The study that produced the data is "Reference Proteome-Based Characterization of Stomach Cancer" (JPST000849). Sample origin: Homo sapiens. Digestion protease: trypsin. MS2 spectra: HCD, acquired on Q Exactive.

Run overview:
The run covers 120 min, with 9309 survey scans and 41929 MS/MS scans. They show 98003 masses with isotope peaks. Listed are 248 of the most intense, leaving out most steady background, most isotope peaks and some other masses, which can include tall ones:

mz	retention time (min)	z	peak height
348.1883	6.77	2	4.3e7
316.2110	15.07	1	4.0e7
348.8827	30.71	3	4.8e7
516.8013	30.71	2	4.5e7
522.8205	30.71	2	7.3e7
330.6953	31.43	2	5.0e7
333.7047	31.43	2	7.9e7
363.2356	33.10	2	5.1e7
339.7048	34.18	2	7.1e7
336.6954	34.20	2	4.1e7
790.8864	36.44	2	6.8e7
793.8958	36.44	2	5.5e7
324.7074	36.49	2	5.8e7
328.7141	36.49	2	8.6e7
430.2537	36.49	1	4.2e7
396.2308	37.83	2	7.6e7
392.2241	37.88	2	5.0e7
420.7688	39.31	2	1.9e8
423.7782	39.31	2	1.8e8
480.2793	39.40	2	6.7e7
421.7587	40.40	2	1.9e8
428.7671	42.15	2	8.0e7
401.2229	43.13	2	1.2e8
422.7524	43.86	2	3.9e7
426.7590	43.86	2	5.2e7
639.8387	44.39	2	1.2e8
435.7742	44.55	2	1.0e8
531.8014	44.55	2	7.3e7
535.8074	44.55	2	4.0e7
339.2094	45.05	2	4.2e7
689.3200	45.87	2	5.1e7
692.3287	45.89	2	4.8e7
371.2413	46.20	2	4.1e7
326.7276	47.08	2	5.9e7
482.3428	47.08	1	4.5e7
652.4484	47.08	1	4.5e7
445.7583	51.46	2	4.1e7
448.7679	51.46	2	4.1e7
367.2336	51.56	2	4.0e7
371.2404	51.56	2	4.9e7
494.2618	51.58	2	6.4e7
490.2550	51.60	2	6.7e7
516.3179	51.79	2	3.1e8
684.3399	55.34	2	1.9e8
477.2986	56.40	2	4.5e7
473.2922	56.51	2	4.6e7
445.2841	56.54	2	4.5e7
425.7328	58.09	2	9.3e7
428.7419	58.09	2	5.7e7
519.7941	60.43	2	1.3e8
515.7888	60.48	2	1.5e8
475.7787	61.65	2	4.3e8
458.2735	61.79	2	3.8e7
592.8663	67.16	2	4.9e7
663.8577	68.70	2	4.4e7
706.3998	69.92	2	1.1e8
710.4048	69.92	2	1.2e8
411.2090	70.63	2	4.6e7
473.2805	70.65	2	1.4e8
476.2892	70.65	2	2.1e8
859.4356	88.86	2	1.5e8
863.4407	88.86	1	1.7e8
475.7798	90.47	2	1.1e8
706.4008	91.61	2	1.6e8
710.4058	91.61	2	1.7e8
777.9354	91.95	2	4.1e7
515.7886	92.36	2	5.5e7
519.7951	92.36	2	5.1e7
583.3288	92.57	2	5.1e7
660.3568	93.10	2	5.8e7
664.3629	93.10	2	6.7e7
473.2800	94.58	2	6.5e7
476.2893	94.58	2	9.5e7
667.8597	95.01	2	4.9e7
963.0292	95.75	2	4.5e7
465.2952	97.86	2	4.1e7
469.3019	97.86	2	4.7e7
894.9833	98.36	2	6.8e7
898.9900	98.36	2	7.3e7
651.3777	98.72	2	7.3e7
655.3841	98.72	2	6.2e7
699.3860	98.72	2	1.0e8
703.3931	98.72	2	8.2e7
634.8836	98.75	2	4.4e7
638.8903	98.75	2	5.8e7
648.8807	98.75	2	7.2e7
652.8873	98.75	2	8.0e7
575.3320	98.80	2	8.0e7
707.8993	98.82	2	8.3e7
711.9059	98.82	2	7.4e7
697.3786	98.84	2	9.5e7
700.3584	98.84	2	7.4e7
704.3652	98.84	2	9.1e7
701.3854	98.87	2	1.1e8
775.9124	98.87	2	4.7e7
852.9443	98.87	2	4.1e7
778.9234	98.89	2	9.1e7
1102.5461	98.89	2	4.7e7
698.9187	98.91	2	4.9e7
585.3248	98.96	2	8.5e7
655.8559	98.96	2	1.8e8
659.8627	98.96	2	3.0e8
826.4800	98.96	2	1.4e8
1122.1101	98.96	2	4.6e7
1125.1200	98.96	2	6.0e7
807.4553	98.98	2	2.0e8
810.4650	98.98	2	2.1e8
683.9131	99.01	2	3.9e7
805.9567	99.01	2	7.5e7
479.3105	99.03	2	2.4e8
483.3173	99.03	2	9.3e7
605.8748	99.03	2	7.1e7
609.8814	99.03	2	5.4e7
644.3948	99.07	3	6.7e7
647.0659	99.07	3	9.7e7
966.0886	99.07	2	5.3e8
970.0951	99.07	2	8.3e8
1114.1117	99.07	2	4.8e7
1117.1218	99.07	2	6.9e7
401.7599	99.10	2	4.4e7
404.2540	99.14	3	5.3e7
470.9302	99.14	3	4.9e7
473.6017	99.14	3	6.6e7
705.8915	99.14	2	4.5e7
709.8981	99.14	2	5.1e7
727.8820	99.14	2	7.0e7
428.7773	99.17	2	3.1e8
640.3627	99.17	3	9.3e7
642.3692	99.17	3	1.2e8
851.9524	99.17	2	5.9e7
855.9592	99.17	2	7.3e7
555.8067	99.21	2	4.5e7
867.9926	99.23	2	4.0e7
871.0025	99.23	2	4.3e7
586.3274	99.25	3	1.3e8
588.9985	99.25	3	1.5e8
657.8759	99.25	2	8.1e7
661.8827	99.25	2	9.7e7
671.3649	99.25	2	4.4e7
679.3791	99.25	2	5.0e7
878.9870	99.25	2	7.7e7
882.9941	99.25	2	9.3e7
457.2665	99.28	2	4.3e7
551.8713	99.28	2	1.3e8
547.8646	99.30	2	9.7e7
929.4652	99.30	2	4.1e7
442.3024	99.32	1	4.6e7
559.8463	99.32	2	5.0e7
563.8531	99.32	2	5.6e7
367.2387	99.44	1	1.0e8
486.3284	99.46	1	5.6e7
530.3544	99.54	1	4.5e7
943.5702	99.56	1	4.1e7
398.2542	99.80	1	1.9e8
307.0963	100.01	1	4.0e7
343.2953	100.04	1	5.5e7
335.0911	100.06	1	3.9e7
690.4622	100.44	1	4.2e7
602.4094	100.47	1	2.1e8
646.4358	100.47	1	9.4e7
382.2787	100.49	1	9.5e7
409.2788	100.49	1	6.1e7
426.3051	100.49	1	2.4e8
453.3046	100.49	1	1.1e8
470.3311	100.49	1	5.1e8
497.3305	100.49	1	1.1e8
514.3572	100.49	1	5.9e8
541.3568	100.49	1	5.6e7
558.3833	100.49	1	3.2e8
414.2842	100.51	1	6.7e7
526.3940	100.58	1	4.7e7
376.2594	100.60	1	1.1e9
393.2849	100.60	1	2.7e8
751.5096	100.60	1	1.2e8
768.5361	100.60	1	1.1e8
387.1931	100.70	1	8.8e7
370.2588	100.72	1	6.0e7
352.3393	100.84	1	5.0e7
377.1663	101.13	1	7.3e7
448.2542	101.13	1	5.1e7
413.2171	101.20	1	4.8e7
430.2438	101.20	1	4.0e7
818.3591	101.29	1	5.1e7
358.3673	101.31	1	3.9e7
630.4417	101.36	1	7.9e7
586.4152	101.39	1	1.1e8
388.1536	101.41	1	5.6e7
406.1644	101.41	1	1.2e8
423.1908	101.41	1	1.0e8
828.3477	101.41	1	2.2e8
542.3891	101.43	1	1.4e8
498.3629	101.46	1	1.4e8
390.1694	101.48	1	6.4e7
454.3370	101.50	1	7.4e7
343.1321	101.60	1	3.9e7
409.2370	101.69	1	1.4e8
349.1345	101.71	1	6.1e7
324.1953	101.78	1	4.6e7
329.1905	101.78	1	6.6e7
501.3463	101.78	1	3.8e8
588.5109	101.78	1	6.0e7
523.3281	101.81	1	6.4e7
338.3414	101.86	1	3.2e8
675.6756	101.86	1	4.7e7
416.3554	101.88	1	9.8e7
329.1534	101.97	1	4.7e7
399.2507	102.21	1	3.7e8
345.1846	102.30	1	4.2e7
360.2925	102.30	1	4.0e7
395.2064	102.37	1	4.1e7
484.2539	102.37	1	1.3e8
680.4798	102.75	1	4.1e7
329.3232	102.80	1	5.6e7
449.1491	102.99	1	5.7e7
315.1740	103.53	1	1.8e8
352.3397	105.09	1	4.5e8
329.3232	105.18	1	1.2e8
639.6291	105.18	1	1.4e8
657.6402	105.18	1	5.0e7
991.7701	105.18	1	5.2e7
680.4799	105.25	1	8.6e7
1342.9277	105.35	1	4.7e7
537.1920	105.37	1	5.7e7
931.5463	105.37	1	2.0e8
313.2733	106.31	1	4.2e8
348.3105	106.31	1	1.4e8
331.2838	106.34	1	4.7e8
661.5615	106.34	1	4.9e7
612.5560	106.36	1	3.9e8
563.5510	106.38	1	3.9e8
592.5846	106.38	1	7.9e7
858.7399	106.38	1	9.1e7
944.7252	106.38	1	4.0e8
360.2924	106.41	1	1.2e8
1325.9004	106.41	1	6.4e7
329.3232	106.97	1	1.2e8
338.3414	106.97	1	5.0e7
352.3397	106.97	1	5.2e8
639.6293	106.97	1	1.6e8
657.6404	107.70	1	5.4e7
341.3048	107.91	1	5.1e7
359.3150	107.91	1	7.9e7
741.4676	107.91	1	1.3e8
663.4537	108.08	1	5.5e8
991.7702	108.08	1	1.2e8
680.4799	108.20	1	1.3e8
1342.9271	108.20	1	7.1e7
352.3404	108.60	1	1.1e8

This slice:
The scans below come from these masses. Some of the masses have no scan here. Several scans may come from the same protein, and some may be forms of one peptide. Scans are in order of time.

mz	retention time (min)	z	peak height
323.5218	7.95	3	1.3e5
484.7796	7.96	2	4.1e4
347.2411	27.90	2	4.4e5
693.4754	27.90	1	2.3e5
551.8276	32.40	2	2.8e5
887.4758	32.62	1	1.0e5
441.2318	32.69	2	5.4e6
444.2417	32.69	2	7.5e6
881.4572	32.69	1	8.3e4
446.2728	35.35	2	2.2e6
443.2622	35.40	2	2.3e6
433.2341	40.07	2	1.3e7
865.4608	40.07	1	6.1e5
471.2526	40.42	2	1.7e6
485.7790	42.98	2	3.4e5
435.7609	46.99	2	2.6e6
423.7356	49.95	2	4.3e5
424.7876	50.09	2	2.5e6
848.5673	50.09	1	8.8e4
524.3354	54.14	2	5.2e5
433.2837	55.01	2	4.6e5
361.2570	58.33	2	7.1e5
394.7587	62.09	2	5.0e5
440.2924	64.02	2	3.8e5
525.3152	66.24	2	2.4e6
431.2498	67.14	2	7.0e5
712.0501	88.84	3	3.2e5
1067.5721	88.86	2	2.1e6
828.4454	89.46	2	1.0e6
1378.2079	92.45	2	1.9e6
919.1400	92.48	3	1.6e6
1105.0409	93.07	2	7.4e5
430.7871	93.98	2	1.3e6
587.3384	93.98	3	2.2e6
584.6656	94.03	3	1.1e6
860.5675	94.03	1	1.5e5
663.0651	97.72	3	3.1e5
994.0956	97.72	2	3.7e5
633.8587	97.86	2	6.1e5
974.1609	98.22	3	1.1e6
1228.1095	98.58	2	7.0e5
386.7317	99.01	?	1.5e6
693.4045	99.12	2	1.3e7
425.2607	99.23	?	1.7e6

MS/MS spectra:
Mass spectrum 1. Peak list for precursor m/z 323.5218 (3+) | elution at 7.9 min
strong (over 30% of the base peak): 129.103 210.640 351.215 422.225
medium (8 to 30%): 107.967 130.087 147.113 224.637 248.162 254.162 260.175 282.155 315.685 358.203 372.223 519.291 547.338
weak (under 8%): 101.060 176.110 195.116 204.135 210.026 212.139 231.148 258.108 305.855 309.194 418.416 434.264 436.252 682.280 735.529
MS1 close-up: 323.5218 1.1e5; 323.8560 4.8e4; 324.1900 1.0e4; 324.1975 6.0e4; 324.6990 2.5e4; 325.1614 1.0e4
Assignments:
y(1)-H2O: 129.10
y(1)-NH3: 130.09
y(1): 147.11
b(3)^2: 176.11
b(4)^2: 224.64
y(2): 248.16
b(2): 254.16
b(3): 351.22
y(7)^2: 358.20
y(4): 422.23
y(8)^2: 436.25
b(5): 547.34
Peptide call: PRPPVSSTK [0.99]
Protein: Nuclear cap-binding protein subunit 3 (NCBP3, Q53F19)

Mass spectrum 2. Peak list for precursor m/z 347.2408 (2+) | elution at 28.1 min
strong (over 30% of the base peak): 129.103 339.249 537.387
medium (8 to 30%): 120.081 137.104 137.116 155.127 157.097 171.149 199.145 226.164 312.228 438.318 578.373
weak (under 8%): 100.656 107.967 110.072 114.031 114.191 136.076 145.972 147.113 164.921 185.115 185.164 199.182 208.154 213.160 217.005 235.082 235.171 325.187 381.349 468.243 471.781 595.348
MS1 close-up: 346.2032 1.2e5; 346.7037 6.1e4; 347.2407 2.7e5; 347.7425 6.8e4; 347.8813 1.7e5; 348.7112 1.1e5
Assignments:
a(2): 129.10
y(1)-H2O: 137.12
y(1): 155.13
b(2): 157.10
int VV-CO: 171.15
int VL-CO: 185.16
int VV: 199.15
y(2)-H2O: 208.15
int VL: 213.16
y(2): 226.16
int VVL: 312.23
y(3): 339.25
y(4): 438.32
y(5): 537.39
Peptide call: GVVVLAK(+8.01) [0.99]
Protein: Aldo-keto reductase family 1 member C1 (AKR1C1, Q04828) (or a close relative)

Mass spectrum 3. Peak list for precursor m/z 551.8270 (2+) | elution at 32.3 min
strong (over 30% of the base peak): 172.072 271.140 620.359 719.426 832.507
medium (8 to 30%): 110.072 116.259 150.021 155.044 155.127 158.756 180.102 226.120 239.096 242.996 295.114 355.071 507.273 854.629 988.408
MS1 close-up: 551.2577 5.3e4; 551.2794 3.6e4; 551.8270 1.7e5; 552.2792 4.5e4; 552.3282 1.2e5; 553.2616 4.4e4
Assignments:
Imm-H: 110.07
b(2)-NH3: 155.04
y(1): 155.13
b(2): 172.07
b(3): 271.14
y(4): 507.27
y(5): 620.36
y(6): 719.43
y(7): 832.51
Peptide call: GNVLVLSQHK(+8.01) [0.99]
Protein: Pumilio homolog 1 (PUM1, Q14671)

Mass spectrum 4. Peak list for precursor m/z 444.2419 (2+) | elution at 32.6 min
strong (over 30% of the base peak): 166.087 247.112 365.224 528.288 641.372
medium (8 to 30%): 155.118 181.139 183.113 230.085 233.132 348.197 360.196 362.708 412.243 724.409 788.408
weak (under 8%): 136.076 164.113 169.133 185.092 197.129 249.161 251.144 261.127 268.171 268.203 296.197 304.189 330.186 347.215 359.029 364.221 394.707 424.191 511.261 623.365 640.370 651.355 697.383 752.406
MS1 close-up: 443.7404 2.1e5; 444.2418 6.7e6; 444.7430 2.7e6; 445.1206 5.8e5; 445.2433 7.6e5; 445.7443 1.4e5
Assignments:
Imm-Y: 136.08
y(1)-NH3: 164.11
y(1): 181.14
b(2)-CH4SO: 183.11
int PS: 185.09
int M(+15.99)L-CO: 233.13
b(2): 247.11
y(2)-NH3: 251.14
int M(+15.99)L: 261.13
y(2): 268.17
b(3)-CH4SO: 296.20
y(3)-H2O: 347.22
y(3)-NH3: 348.20
b(3): 360.20
y(6)-CH4SO^2: 362.71
y(3): 365.22
y(6)^2: 394.71
precursor-CH4SO^2: 412.24
int M(+15.99)LY: 424.19
y(4)-NH3: 511.26
y(4): 528.29
y(5)-H2O: 623.37
y(5): 641.37
y(6)-CH4SO: 724.41
y(6): 788.41
Peptide call: VM(+15.99)LYPSR(+6.02) [0.99]
Protein: Large ribosomal subunit protein eL33 (RPL35A, P18077)

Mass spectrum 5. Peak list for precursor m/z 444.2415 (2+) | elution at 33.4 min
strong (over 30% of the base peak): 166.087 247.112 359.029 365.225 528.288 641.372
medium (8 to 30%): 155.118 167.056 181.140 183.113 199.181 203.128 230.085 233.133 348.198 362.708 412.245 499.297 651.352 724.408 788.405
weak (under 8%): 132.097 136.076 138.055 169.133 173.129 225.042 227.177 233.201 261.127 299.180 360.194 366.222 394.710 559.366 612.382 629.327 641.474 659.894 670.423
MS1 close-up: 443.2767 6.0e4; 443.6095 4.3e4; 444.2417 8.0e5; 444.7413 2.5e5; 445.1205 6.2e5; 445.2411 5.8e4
Same precursor as scan 4. Recurring here: that scan's b(2), b(3), y(1), y(3), y(4), y(5), y(6) and y(6)^2.
Assignments:
Imm-Y: 136.08
y(1): 181.14
b(2)-CH4SO: 183.11
int M(+15.99)L-CO: 233.13
b(2): 247.11
int M(+15.99)L: 261.13
y(3)-NH3: 348.20
b(3): 360.19
y(6)-CH4SO^2: 362.71
y(3): 365.23
y(6)^2: 394.71
precursor-CH4SO^2: 412.25
y(4): 528.29
y(5): 641.37
y(6)-CH4SO: 724.41
y(6): 788.41
Peptide call: VM(+15.99)LYPSR(+6.02) [0.99]
Protein: Large ribosomal subunit protein eL33 (RPL35A, P18077)

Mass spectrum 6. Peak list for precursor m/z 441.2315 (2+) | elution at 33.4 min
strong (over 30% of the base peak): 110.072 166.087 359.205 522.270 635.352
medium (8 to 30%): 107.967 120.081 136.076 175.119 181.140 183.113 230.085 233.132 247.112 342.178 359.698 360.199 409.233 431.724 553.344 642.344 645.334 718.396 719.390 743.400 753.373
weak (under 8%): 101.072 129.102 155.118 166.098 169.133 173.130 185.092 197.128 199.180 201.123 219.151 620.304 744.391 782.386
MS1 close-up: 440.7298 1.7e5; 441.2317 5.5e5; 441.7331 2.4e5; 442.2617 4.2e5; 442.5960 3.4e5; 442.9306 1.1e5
Compared with scan 5, this peptide measures about 6.02 Da lighter. Shared peaks include that scan's b(2) and b(3). Shifted by that mass: that scan's y(1) to 175.12, y(3) to 359.21, y(4) to 522.27, y(5) to 635.35, y(6) to 782.39.
Assignments:
Imm-Y: 136.08
y(1): 175.12
b(2)-CH4SO: 183.11
int PS: 185.09
b(2): 247.11
y(3)-NH3: 342.18
y(3): 359.21
b(3): 360.20
precursor-CH4SO^2: 409.23
y(4): 522.27
y(5): 635.35
y(6): 782.39
Peptide call: VM(+15.99)LYPSR [0.99]
Protein: Large ribosomal subunit protein eL33 (RPL35A, P18077)

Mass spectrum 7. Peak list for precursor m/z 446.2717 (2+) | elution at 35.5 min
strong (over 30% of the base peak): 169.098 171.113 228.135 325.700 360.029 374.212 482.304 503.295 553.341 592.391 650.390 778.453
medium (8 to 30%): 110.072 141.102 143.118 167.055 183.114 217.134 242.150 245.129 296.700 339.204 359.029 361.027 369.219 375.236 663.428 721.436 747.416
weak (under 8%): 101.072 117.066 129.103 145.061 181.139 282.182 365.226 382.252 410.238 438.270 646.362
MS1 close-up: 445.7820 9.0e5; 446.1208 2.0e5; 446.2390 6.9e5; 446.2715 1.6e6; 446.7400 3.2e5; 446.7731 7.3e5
Assignments:
int AP-CO: 141.10
a(2): 143.12
int AP: 169.10
b(2): 171.11
y(1): 181.14
b(3): 242.15
int PAL: 282.18
y(6)^2: 325.70
b(4): 339.20
y(3): 369.22
b(5): 410.24
y(4): 482.30
y(5): 553.34
y(6): 650.39
y(7): 721.44
y(8): 778.45
Peptide call: LGAPALTSR(+6.02) [0.99]
Protein: Serine hydroxymethyltransferase, mitochondrial (SHMT2, P34897)

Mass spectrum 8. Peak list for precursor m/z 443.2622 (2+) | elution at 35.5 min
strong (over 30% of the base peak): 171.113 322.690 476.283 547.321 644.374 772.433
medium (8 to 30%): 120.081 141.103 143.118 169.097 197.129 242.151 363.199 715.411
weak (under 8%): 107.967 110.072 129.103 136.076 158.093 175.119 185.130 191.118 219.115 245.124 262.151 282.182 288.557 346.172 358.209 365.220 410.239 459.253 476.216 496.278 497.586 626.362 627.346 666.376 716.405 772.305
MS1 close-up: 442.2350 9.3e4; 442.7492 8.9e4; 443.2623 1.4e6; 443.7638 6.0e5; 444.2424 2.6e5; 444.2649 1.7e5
Compared with scan 7, the neutral mass is about 6.02 Da lighter. Recurring here: that scan's b(2), b(3) and b(5). Moved by the same mass: scan 7's y(1) to 175.12, y(3) to 363.20, y(4) to 476.28, y(5) to 547.32, y(6) to 644.37.
Assignments:
int AP-CO: 141.10
a(2): 143.12
y(1)-NH3: 158.09
int AP: 169.10
b(2): 171.11
y(1): 175.12
int AL: 185.13
b(3): 242.15
y(2)-NH3: 245.12
y(2): 262.15
int PAL: 282.18
y(6)^2: 322.69
y(3)-NH3: 346.17
y(7)^2: 358.21
y(3): 363.20
b(5): 410.24
y(4)-NH3: 459.25
y(4): 476.28
y(5): 547.32
y(6)-H2O: 626.36
y(6)-NH3: 627.35
y(6): 644.37
y(7): 715.41
y(8): 772.43
Peptide call: LGAPALTSR [0.99]
Protein: Serine hydroxymethyltransferase, mitochondrial (SHMT2, P34897)

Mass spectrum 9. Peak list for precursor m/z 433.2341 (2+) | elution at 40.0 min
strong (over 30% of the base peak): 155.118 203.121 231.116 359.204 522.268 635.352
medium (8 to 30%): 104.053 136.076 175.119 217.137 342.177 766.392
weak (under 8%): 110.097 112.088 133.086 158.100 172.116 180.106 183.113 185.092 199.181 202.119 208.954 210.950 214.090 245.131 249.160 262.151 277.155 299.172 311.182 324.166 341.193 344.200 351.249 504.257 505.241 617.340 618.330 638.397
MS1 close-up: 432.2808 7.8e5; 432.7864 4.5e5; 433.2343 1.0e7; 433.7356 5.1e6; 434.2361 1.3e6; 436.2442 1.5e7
Relative to scan 6, this peptide measures about 15.99 Da lighter. The peaks in common include scan 6's y(1), y(3), y(4) and y(5). Moved by the same mass: scan 6's b(2) to 231.12, b(3) to 344.20, y(6) to 766.39.
Assignments:
Imm-M: 104.05
Imm-R-NH3: 112.09
Imm-Y: 136.08
y(1): 175.12
int PS: 185.09
a(2): 203.12
int ML-CO: 217.14
b(2): 231.12
int ML: 245.13
int LY-CO: 249.16
y(2): 262.15
int LY: 277.16
y(3)-H2O: 341.19
y(3)-NH3: 342.18
b(3): 344.20
y(3): 359.20
y(4)-H2O: 504.26
y(4)-NH3: 505.24
y(4): 522.27
y(5)-H2O: 617.34
y(5)-NH3: 618.33
y(5): 635.35
y(6): 766.39
Peptide call: VMLYPSR [0.99]
Protein: Large ribosomal subunit protein eL33 (RPL35A, P18077)

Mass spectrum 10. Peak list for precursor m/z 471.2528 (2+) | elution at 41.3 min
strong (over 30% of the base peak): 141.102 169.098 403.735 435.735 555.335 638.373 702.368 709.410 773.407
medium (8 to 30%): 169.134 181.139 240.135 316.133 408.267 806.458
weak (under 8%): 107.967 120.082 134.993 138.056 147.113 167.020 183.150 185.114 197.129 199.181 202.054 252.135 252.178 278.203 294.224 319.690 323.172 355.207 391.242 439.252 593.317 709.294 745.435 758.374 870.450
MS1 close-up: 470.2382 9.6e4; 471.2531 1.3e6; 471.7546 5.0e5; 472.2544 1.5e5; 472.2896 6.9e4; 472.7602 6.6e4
Assignments:
Imm-F: 120.08
a(2): 141.10
b(2): 169.10
y(1): 181.14
b(3): 240.14
y(2): 294.22
int PAM(+15.99): 316.13
b(4)-CH4SO: 323.17
y(3)-NH3: 391.24
y(7)-CH4SO^2: 403.74
y(3): 408.27
y(7)^2: 435.74
precursor-CH4SO^2: 439.25
y(4): 555.34
y(5)-CH4SO: 638.37
y(5): 702.37
y(6)-CH4SO: 709.41
y(6): 773.41
y(7)-CH4SO: 806.46
Peptide call: APAM(+15.99)FNIR(+6.02) [0.99]
Protein: Small ribosomal subunit protein eS1 (RPS3A, P61247)

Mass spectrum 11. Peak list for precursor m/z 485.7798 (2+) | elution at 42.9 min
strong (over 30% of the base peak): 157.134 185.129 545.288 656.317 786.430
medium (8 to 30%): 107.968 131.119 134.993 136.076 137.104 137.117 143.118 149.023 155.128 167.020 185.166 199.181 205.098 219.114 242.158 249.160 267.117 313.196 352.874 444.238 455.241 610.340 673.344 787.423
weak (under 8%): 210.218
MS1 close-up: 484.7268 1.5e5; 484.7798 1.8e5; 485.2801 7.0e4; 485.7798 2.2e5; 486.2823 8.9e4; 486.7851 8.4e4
Assignments:
y(1)-H2O: 137.12
y(1): 155.13
a(2): 157.13
b(2): 185.13
y(2): 242.16
y(3): 313.20
y(4): 444.24
y(5): 545.29
y(6)-NH3: 656.32
y(6): 673.34
y(7): 786.43
Peptide call: ALLQTMASK(+8.01) [0.99]
Protein: HEAT repeat-containing protein 3 (HEATR3, Q7Z4Q2)

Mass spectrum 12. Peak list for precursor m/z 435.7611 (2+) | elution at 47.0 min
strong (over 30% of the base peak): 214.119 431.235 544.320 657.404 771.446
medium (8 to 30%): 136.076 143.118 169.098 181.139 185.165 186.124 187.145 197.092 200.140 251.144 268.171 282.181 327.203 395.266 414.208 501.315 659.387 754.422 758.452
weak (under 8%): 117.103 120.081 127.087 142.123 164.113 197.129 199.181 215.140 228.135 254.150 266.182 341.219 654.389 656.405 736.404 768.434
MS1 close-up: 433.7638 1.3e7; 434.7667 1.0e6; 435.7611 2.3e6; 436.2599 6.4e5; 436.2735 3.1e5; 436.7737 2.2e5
Assignments:
Imm-Y: 136.08
y(1)-NH3: 164.11
y(1): 181.14
a(2): 186.12
b(2)-NH3: 197.09
int NL-CO: 200.14
b(2): 214.12
int NL: 228.14
y(2)-NH3: 251.14
y(2): 268.17
b(3): 327.20
int NLL: 341.22
y(3)-NH3: 414.21
y(3): 431.24
y(4): 544.32
y(5): 657.40
y(6)-NH3: 754.42
y(6): 771.45
Peptide call: VNLLYSR(+6.02) [0.99]
Protein: Delta(3,5)-Delta(2,4)-dienoyl-CoA isomerase, mitochondrial (ECH1, Q13011)

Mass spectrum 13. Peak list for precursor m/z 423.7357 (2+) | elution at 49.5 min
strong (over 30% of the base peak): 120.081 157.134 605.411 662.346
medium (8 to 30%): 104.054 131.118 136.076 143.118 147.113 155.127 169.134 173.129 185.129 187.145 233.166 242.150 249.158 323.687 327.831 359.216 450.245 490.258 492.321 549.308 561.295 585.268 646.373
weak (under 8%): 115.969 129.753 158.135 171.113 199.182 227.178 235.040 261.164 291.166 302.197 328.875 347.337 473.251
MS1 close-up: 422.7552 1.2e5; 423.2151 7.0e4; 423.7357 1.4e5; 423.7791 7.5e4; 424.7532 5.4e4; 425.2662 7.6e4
Assignments:
Imm-M: 104.05
Imm-F: 120.08
y(1): 155.13
a(2): 157.13
a(2) 13C: 158.14
b(2): 185.13
y(2): 302.20
y(3): 359.22
y(4): 490.26
y(5): 561.30
y(6): 662.35
Peptide call: AITAMGFK(+8.01) [0.99]
Protein: Probable ATP-dependent RNA helicase DDX27 (DDX27, Q96GQ7)

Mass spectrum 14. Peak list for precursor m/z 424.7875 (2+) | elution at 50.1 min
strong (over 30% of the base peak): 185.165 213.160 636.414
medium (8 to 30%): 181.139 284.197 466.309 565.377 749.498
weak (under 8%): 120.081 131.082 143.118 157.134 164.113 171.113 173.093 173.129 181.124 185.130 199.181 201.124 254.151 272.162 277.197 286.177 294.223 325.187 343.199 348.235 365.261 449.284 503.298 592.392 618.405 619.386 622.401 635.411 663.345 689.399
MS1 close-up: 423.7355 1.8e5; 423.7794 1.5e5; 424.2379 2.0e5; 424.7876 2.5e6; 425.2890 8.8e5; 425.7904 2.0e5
Assignments:
int AV-CO: 143.12
int LA-CO: 157.13
y(1)-NH3: 164.11
int AV: 171.11
int TA: 173.09
int VT-CO: 173.13
y(1): 181.14
int LA: 185.13
a(2): 185.17
int VT: 201.12
b(2): 213.16
int AVT-H2O: 254.15
int AVT: 272.16
y(2)-NH3: 277.20
b(3): 284.20
int TAI: 286.18
y(2): 294.22
int AVTA: 343.20
y(3)-NH3: 348.24
y(3): 365.26
y(4)-NH3: 449.28
y(4): 466.31
y(5): 565.38
y(6)-H2O: 618.41
y(6)-NH3: 619.39
y(6): 636.41
y(7): 749.50
Peptide call: VLAVTAIR(+6.02) [0.99]
Protein: Trifunctional purine biosynthetic protein adenosine-3 (GART, P22102)

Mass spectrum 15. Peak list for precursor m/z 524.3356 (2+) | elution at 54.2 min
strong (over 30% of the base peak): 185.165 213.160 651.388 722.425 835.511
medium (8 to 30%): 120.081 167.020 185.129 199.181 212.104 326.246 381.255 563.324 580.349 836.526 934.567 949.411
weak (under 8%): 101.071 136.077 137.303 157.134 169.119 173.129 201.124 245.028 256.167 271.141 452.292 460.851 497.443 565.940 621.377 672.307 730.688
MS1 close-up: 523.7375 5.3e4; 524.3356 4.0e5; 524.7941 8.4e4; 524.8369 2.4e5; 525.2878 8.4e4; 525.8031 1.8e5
Assignments:
Imm-Q: 101.07
int LA-CO: 157.13
int IS-CO: 173.13
int LA: 185.13
a(2): 185.17
int IS: 201.12
b(2): 213.16
int LAA: 256.17
int AAQ: 271.14
b(3): 326.25
y(3): 381.26
y(4): 452.29
y(5)-NH3: 563.32
y(5): 580.35
y(6): 651.39
y(7): 722.43
y(8): 835.51
Peptide call: IVLAAQAISR(+6.02) [0.99]
Protein: Translation initiation factor eIF2B subunit delta (EIF2B4, Q9UI10)

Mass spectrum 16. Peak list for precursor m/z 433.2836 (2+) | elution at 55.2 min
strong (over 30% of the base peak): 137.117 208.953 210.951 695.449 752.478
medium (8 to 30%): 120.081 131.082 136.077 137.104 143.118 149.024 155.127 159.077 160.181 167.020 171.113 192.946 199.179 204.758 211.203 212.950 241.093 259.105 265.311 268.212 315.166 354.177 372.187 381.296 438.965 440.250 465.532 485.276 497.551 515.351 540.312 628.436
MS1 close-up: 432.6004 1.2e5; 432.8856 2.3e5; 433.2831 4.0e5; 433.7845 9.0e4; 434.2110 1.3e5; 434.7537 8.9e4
Assignments:
y(1)-H2O: 137.12
a(2): 143.12
y(1): 155.13
b(2): 171.11
int GNS-H2O: 241.09
int GNS: 259.11
y(2): 268.21
int NSL: 315.17
b(4)-H2O: 354.18
b(4): 372.19
y(3): 381.30
b(5): 485.28
y(6): 695.45
y(7): 752.48
Peptide call: LGNSLLLK(+8.01) [0.99]
Protein: Cleavage and polyadenylation specificity factor subunit 1 (CPSF1, Q10570)

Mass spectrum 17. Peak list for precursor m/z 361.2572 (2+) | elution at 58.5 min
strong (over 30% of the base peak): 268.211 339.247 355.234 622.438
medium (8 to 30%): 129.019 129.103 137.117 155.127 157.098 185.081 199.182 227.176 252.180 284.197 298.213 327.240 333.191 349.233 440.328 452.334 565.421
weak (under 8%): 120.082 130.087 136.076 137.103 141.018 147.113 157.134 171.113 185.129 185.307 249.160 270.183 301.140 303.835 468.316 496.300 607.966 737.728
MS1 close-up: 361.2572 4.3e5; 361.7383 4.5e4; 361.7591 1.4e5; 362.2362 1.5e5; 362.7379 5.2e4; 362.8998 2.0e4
Assignments:
a(2): 129.10
y(1)-H2O: 137.12
y(1): 155.13
b(2): 157.10
int IA-CO: 157.13
int GL: 171.11
int IA: 185.13
int LI-CO: 199.18
int LI: 227.18
y(2): 268.21
b(3): 270.18
int GLI: 284.20
int LIA: 298.21
y(3): 339.25
int GLIA: 355.23
y(4): 452.33
y(5): 565.42
y(6): 622.44
Peptide call: VGLIALK(+8.01) [0.99]
Protein: Large ribosomal subunit protein uL3m (MRPL3, P09001)

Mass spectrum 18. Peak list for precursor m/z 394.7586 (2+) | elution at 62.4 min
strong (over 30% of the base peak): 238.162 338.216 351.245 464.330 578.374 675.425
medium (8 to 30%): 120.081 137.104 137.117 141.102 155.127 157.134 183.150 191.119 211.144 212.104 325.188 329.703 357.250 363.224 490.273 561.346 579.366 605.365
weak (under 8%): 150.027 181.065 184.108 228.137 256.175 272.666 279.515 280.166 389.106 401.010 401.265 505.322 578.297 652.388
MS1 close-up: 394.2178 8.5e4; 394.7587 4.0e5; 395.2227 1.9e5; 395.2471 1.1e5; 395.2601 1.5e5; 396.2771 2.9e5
Assignments:
a(2): 183.15
int PN-CO: 184.11
b(2): 211.14
int PN: 212.10
int NL: 228.14
y(2): 238.16
b(3): 325.19
y(6)-NH3^2: 329.70
y(6)^2: 338.22
y(3): 351.25
y(4): 464.33
y(5)-NH3: 561.35
y(5): 578.37
y(6): 675.43
Peptide call: LPNLLGR(+6.02) [0.99]
Protein: Sorting and assembly machinery component 50 homolog (SAMM50, Q9Y512)

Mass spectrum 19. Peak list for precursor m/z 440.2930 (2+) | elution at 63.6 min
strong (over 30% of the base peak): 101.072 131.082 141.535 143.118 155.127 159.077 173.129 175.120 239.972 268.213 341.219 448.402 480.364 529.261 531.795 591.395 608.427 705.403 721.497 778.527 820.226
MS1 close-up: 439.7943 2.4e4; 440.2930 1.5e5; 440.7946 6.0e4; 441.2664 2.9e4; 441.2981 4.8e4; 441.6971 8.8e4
Assignments:
Imm-Q: 101.07
a(2): 131.08
y(1): 155.13
b(2): 159.08
y(2): 268.21
int IQV: 341.22
y(4): 480.36
y(5)-NH3: 591.40
y(5): 608.43
y(6): 721.50
y(7): 778.53
Peptide call: TGIQVLLK(+8.01) [0.99]
Protein: Clustered mitochondria protein homolog (CLUH, O75153)

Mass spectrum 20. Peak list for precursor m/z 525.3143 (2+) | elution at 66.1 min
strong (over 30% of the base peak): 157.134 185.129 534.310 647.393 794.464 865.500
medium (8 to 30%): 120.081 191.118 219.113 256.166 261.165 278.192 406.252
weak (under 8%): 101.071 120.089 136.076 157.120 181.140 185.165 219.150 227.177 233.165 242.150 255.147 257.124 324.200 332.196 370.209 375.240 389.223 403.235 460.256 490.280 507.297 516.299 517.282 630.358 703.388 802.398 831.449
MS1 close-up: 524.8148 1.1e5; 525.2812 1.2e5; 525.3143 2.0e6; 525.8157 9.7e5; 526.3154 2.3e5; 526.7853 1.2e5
Assignments:
Imm-Q: 101.07
Imm-F: 120.08
a(2): 157.13
y(1): 181.14
b(2): 185.13
int AF-CO: 191.12
int AF: 219.11
int LQ: 242.15
b(3): 256.17
int QQ: 257.12
y(2)-NH3: 261.17
y(2): 278.19
y(5)^2: 324.20
int IAF: 332.20
int LQQ: 370.21
a(4): 375.24
y(3)-NH3: 389.22
b(4): 403.24
y(3): 406.25
int AFLQ: 460.26
y(4)-H2O: 516.30
y(4)-NH3: 517.28
y(4): 534.31
y(5): 647.39
y(6): 794.46
y(7): 865.50
Peptide call: AIAFLQQPR(+6.02) [0.99]
Protein: Trifunctional purine biosynthetic protein adenosine-3 (GART, P22102)

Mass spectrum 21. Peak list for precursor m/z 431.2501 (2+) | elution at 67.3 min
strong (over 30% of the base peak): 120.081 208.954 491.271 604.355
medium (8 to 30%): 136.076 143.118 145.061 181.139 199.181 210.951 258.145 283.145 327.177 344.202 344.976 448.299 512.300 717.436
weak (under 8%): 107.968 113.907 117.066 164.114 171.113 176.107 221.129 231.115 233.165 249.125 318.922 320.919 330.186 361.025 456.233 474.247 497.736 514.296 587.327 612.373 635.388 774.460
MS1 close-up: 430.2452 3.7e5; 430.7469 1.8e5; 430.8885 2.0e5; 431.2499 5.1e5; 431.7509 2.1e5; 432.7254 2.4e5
Assignments:
a(2): 117.07
Imm-F: 120.08
Imm-Y: 136.08
int GL-CO: 143.12
b(2): 145.06
y(1)-NH3: 164.11
int GL: 171.11
y(1): 181.14
b(3): 258.15
y(2)-NH3: 327.18
y(2): 344.20
y(3)-NH3: 474.25
y(3): 491.27
y(4)-NH3: 587.33
y(4): 604.36
y(5): 717.44
y(6): 774.46
Peptide call: SGLIFYR(+6.02) [0.99]
Protein: Serine hydroxymethyltransferase, mitochondrial (SHMT2, P34897)

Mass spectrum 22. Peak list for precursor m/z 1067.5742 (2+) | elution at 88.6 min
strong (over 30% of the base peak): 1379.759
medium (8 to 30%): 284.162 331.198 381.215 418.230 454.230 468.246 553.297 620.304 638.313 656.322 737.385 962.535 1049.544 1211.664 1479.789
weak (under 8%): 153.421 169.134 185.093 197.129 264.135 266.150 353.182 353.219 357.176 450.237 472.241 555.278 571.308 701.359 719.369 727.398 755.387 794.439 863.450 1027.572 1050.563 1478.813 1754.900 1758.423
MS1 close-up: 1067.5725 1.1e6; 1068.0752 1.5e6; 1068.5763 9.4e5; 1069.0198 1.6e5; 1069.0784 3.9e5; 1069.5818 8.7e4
Assignments:
int PV-CO: 169.13
b(2): 185.09
int PV: 197.13
b(3)-H2O: 264.14
int PAP: 266.15
int SPV: 284.16
y(3): 331.20
int PAPS: 353.18
a(4): 353.22
b(4): 381.22
y(4): 418.23
b(5)-H2O: 450.24
b(5): 468.25
int PVSST: 472.24
int PSPLSA: 553.30
b(6): 555.28
y(6)-NH3: 571.31
b(7)-H2O: 638.31
b(7): 656.32
a(8): 727.40
b(8)-H2O: 737.39
b(8): 755.39
y(11): 1027.57
y(13): 1211.66
y(15): 1379.76
y(16): 1478.81
Peptide call: PSPVSSTVPAPSPLSAAAVSPSK [0.90]
Protein: Reticulon-4 (RTN4, Q9NQC3)

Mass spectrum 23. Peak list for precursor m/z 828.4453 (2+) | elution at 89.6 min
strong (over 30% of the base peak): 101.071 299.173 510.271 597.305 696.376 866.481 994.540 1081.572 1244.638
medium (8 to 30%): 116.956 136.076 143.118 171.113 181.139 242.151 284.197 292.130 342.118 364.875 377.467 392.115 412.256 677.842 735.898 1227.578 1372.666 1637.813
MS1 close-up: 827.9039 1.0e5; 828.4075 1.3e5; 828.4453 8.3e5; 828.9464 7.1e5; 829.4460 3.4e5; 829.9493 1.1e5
Assignments:
Imm-Q: 101.07
Imm-Y: 136.08
a(2): 143.12
b(2): 171.11
y(1): 181.14
int LQ: 242.15
b(3): 284.20
int QY: 292.13
int GLQ: 299.17
b(4): 412.26
y(5): 510.27
y(6): 597.31
y(13)-H2O^2: 677.84
y(7): 696.38
y(9): 866.48
y(10): 994.54
y(11): 1081.57
y(12): 1244.64
Peptide call: LGLQYSQGLVSGSNAR(+6.02) [0.99]
Protein: Translation initiation factor eIF2B subunit delta (EIF2B4, Q9UI10)

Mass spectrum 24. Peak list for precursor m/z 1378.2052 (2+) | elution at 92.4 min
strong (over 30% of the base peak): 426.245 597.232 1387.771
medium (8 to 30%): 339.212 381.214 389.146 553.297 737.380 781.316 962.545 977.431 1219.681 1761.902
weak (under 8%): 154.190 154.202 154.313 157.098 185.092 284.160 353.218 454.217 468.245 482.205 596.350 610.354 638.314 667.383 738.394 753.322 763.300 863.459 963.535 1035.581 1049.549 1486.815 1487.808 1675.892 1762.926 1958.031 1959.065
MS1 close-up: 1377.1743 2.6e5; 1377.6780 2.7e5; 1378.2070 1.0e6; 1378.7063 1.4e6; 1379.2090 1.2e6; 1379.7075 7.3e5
Assignments:
int PS-CO: 157.10
int PS: 185.09
int SPV: 284.16
y(3): 339.21
int PSPV: 381.21
int SWD: 389.15
y(4): 426.25
int PSPVS: 468.25
b(4)-NH3: 482.21
int PSPLSA: 553.30
y(6): 596.35
b(5)-NH3: 597.23
y(7): 667.38
b(7)-NH3: 781.32
b(9)-NH3: 977.43
y(11): 1035.58
y(13): 1219.68
y(15): 1387.77
Peptide call: QPSWDPSPVSSTVPAPSPLSAAAVSPSK(+8.01) [0.90]
Protein: Reticulon-4 (RTN4, Q9NQC3)

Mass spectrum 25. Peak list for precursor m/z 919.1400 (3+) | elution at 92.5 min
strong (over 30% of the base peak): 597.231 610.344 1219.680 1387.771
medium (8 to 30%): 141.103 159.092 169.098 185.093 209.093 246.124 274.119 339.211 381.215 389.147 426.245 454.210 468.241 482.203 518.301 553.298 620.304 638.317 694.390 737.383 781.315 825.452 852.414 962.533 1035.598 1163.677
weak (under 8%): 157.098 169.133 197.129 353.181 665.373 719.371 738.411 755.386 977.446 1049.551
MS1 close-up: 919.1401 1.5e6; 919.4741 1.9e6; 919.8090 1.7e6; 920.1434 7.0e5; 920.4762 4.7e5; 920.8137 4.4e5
The same neutral mass as scan 24, in a different charge state and at about the same time. Recurring here: that scan's y(3), y(4), y(11), y(13) and y(15).
Assignments:
int PA-CO: 141.10
int PS-CO: 157.10
Imm-W: 159.09
int PA: 169.10
int PV-CO: 169.13
int PS: 185.09
int PV: 197.13
b(2)-NH3: 209.09
int SW-CO: 246.12
int SW: 274.12
y(3): 339.21
int PAPS: 353.18
int PSPV: 381.22
int SWD: 389.15
y(4): 426.25
b(4)-NH3: 482.20
y(11)^2: 518.30
y(12)-NH3^2: 553.30
b(5)-NH3: 597.23
y(13)^2: 610.34
y(15)^2: 694.39
b(7)-NH3: 781.32
y(9): 825.45
b(9)-NH3: 977.45
y(11): 1035.60
y(13): 1219.68
y(15): 1387.77
Peptide call: QPSWDPSPVSSTVPAPSPLSAAAVSPSK(+8.01) [0.90]
Protein: Reticulon-4 (RTN4, Q9NQC3)

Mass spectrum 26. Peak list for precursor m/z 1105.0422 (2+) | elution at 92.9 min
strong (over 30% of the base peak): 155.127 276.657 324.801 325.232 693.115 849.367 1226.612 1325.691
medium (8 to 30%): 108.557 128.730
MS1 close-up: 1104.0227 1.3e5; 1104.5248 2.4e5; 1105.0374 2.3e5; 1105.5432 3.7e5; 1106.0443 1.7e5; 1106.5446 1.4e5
Assignments:
y(1): 155.13
y(3): 325.23
y(12): 1226.61
y(13): 1325.69
Peptide call: LTGSYNTM(+15.99)VGNNEGSMVLGLK(+8.01) [0.60]
Protein: Sorting and assembly machinery component 50 homolog (SAMM50, Q9Y512), if the peptide is right

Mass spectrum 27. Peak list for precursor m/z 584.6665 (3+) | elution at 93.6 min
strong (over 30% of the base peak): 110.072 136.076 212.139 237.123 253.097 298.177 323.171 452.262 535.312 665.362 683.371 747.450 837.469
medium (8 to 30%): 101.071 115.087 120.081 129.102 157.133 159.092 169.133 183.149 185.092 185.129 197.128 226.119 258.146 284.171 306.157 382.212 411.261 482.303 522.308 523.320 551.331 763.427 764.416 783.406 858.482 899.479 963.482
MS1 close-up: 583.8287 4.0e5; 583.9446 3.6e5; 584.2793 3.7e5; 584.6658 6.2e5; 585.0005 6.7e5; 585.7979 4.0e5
Assignments:
Imm-Q: 101.07
Imm-H: 110.07
y(1)-H2O: 129.10
int LA-CO: 157.13
int PV-CO: 169.13
b(2): 185.09
int LA: 185.13
int PV: 197.13
int PQ: 226.12
y(2): 284.17
b(3): 298.18
int PAH: 306.16
int PPQ: 323.17
b(4): 411.26
y(4): 452.26
b(5): 482.30
y(10)^2: 535.31
y(5): 551.33
b(8)-H2O: 665.36
b(8): 683.37
y(7): 747.45
y(8)-NH3: 858.48
Peptide call: SPLLAGGSPPQPVVPAHK [0.99]
Protein: Nucleoporin NUP35 (NUP35, Q8NFH5)

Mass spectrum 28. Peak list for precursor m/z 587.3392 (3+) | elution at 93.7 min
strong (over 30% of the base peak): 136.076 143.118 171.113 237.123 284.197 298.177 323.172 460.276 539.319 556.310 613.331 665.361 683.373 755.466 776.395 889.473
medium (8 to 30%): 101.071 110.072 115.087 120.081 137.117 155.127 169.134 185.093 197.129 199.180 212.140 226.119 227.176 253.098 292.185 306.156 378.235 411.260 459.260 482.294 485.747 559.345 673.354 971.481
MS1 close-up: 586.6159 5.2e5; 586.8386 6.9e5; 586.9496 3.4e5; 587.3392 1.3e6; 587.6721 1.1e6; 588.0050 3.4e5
Compared with scan 27, the neutral mass is about 8.02 Da heavier. Shared peaks include that scan's b(2), b(3), b(4), b(5) and b(8). Moved by the same mass: that scan's y(2) to 292.19, y(4) to 460.28, y(5) to 559.35, y(7) to 755.47.
Assignments:
Imm-Q: 101.07
Imm-H: 110.07
y(1)-H2O: 137.12
y(1): 155.13
b(2): 185.09
y(2): 292.19
b(3): 298.18
int PAH: 306.16
int PPQ: 323.17
y(7)^2: 378.24
b(4): 411.26
y(4): 460.28
b(5): 482.29
b(6): 539.32
y(5): 559.35
b(8)-H2O: 665.36
b(8): 683.37
y(7): 755.47
Peptide call: SPLLAGGSPPQPVVPAHK(+8.01) [0.98]
Protein: Nucleoporin NUP35 (NUP35, Q8NFH5)

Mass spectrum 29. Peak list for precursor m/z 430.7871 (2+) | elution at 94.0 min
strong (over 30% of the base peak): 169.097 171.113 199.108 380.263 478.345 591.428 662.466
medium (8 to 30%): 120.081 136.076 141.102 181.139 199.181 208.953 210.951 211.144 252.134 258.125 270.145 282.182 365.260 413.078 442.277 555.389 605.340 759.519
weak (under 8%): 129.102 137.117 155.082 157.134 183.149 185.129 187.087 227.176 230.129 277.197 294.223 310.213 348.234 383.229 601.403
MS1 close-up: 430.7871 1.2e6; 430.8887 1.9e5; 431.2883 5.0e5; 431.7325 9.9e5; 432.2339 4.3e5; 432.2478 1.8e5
Assignments:
int PA-CO: 141.10
int AL-CO: 157.13
int PA: 169.10
a(2): 171.11
y(1): 181.14
int AL: 185.13
b(2): 199.11
int LI-CO: 199.18
int LI: 227.18
b(3)-H2O: 252.13
b(3): 270.15
y(2)-NH3: 277.20
int PAL: 282.18
y(2): 294.22
y(3)-NH3: 348.23
y(3): 365.26
y(7)^2: 380.26
b(4): 383.23
y(4): 478.35
y(5): 591.43
y(6): 662.47
y(7): 759.52
Peptide call: TPALIALR(+6.02) [0.99]
Protein: Aldo-keto reductase family 1 member C1 (AKR1C1, Q04828) (or a close relative)

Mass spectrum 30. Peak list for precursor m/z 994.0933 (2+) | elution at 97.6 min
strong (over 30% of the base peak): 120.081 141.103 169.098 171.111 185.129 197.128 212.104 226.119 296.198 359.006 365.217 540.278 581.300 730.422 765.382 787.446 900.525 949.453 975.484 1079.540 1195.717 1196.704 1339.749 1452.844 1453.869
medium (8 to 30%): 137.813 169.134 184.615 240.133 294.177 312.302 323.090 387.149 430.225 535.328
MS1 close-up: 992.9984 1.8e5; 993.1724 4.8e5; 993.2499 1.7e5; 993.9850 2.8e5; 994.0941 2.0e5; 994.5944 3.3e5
Assignments:
a(2): 141.10
b(2): 169.10
b(3): 240.13
int PPV: 294.18
int PVV: 296.20
int PAPV: 365.22
b(6): 535.33
y(7): 730.42
y(8): 787.45
y(9): 900.53
y(12): 1195.72
y(14): 1339.75
y(15): 1452.84
Peptide call: APAPVVLGSPVVLGPPVGQAR(+6.02) [0.90]
Protein: Zinc finger protein 574 (ZNF574, Q6ZN55)

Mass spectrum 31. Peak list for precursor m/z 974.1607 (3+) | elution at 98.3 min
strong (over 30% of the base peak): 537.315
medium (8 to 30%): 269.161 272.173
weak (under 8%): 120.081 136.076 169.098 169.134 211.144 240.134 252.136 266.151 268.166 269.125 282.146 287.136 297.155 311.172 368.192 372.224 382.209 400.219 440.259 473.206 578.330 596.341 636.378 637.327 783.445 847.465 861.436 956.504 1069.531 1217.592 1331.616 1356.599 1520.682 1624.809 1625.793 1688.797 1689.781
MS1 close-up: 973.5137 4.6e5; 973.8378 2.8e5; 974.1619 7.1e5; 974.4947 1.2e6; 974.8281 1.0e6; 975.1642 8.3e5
Assignments:
Imm-F: 120.08
int AP: 169.10
int PL: 211.14
b(3)-H2O: 240.13
int APV: 268.17
y(5)^2: 269.16
y(2): 272.17
int PAAG: 297.16
b(4)-H2O: 311.17
int PAAGA: 368.19
a(5): 372.22
b(5)-H2O: 382.21
b(5): 400.22
y(4): 440.26
int PLM(+15.99)D: 473.21
y(5): 537.32
b(7)-H2O: 578.33
b(7): 596.34
y(6): 636.38
y(7): 783.45
b(10)-H2O: 847.47
y(10): 1069.53
y(12): 1331.62
y(15)-CH4SO: 1624.81
y(15): 1688.80
Peptide call: GLSAAPVPTAPAAGAPLM(+15.99)DFGNDFVPPAPR [0.90]
Protein: Reticulon-4 (RTN4, Q9NQC3)

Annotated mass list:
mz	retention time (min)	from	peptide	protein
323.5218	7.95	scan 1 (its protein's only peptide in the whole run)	PRPPVSSTK	NCBP3 (rests on one peptide)
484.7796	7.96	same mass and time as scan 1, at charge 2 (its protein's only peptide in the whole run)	PRPPVSSTK	NCBP3 (rests on one peptide)
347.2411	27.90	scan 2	GVVVLAK(+8.01)	AKR1C1 (or a close relative)
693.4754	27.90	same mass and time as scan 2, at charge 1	GVVVLAK(+8.01)	AKR1C1 (or a close relative)
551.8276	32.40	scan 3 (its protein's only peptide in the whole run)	GNVLVLSQHK(+8.01)	PUM1 (rests on one peptide)
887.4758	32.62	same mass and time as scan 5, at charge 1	VM(+15.99)LYPSR(+6.02)	RPL35A
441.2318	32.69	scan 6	VM(+15.99)LYPSR	RPL35A
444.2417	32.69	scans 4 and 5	VM(+15.99)LYPSR(+6.02)	RPL35A
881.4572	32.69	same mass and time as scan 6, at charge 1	VM(+15.99)LYPSR	RPL35A
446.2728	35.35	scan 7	LGAPALTSR(+6.02)	SHMT2
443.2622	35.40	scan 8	LGAPALTSR	SHMT2
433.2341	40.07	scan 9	VMLYPSR	RPL35A
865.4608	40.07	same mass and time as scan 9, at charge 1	VMLYPSR	RPL35A
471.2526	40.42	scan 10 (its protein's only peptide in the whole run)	APAM(+15.99)FNIR(+6.02)	RPS3A (rests on one peptide)
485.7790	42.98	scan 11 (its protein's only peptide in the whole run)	ALLQTMASK(+8.01)	HEATR3 (rests on one peptide)
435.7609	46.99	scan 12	VNLLYSR(+6.02)	ECH1
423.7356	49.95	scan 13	AITAMGFK(+8.01)	DDX27
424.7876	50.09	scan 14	VLAVTAIR(+6.02)	GART
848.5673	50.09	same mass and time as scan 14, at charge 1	VLAVTAIR(+6.02)	GART
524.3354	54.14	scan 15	IVLAAQAISR(+6.02)	EIF2B4
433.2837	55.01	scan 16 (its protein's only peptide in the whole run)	LGNSLLLK(+8.01)	CPSF1 (rests on one peptide)
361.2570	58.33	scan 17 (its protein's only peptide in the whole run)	VGLIALK(+8.01)	MRPL3 (rests on one peptide)
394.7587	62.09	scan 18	LPNLLGR(+6.02)	SAMM50
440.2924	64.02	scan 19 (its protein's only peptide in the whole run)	TGIQVLLK(+8.01)	CLUH (rests on one peptide)
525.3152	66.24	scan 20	AIAFLQQPR(+6.02)	GART
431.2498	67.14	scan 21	SGLIFYR(+6.02)	SHMT2
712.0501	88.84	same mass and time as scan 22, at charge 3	PSPVSSTVPAPSPLSAAAVSPSK	RTN4
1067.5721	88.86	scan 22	PSPVSSTVPAPSPLSAAAVSPSK	RTN4
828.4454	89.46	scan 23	LGLQYSQGLVSGSNAR(+6.02)	EIF2B4
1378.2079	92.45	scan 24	QPSWDPSPVSSTVPAPSPLSAAAVSPSK(+8.01)	RTN4
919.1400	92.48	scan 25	QPSWDPSPVSSTVPAPSPLSAAAVSPSK(+8.01)	RTN4
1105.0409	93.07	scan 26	LTGSYNTM(+15.99)VGNNEGSMVLGLK(+8.01) (uncertain)	SAMM50, if the peptide is right
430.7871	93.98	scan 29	TPALIALR(+6.02)	AKR1C1 (or a close relative)
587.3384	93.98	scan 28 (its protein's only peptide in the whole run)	SPLLAGGSPPQPVVPAHK(+8.01)	NUP35 (rests on one peptide)
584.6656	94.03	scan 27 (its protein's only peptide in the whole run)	SPLLAGGSPPQPVVPAHK	NUP35 (rests on one peptide)
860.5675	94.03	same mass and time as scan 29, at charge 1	TPALIALR(+6.02)	AKR1C1 (or a close relative)
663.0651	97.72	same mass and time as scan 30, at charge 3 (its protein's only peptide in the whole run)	APAPVVLGSPVVLGPPVGQAR(+6.02)	ZNF574 (rests on one peptide)
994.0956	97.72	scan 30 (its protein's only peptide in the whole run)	APAPVVLGSPVVLGPPVGQAR(+6.02)	ZNF574 (rests on one peptide)
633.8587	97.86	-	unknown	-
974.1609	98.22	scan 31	GLSAAPVPTAPAAGAPLM(+15.99)DFGNDFVPPAPR	RTN4
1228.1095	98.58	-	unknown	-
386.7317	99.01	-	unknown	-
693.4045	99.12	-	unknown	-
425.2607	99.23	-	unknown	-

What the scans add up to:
- Scans 2 and 29: 2 peptides of Aldo-keto reductase family 1 member C1 (AKR1C1, Q04828). These scans cover residues 251-258 and 264-270 of its 323 residues. Each could also come from a close relative.
- Scans 7, 8 and 21: 2 peptides of Serine hydroxymethyltransferase, mitochondrial (SHMT2, P34897). These scans cover residues 287-293 and 426-434 of its 504 residues.
- Scans 14 and 20: 2 peptides of Trifunctional purine biosynthetic protein adenosine-3 (GART, P22102). These scans cover residues 386-393 and 425-433 of its 1010 residues.
- Scans 15 and 23: 2 peptides of Translation initiation factor eIF2B subunit delta (EIF2B4, Q9UI10). These scans cover residues 210-225 and 312-321 of its 523 residues.
- Scans 22, 24, 25 and 31: 3 peptides of Reticulon-4 (RTN4, Q9NQC3). These scans cover residues 62-91 and 105-132 of its 1192 residues.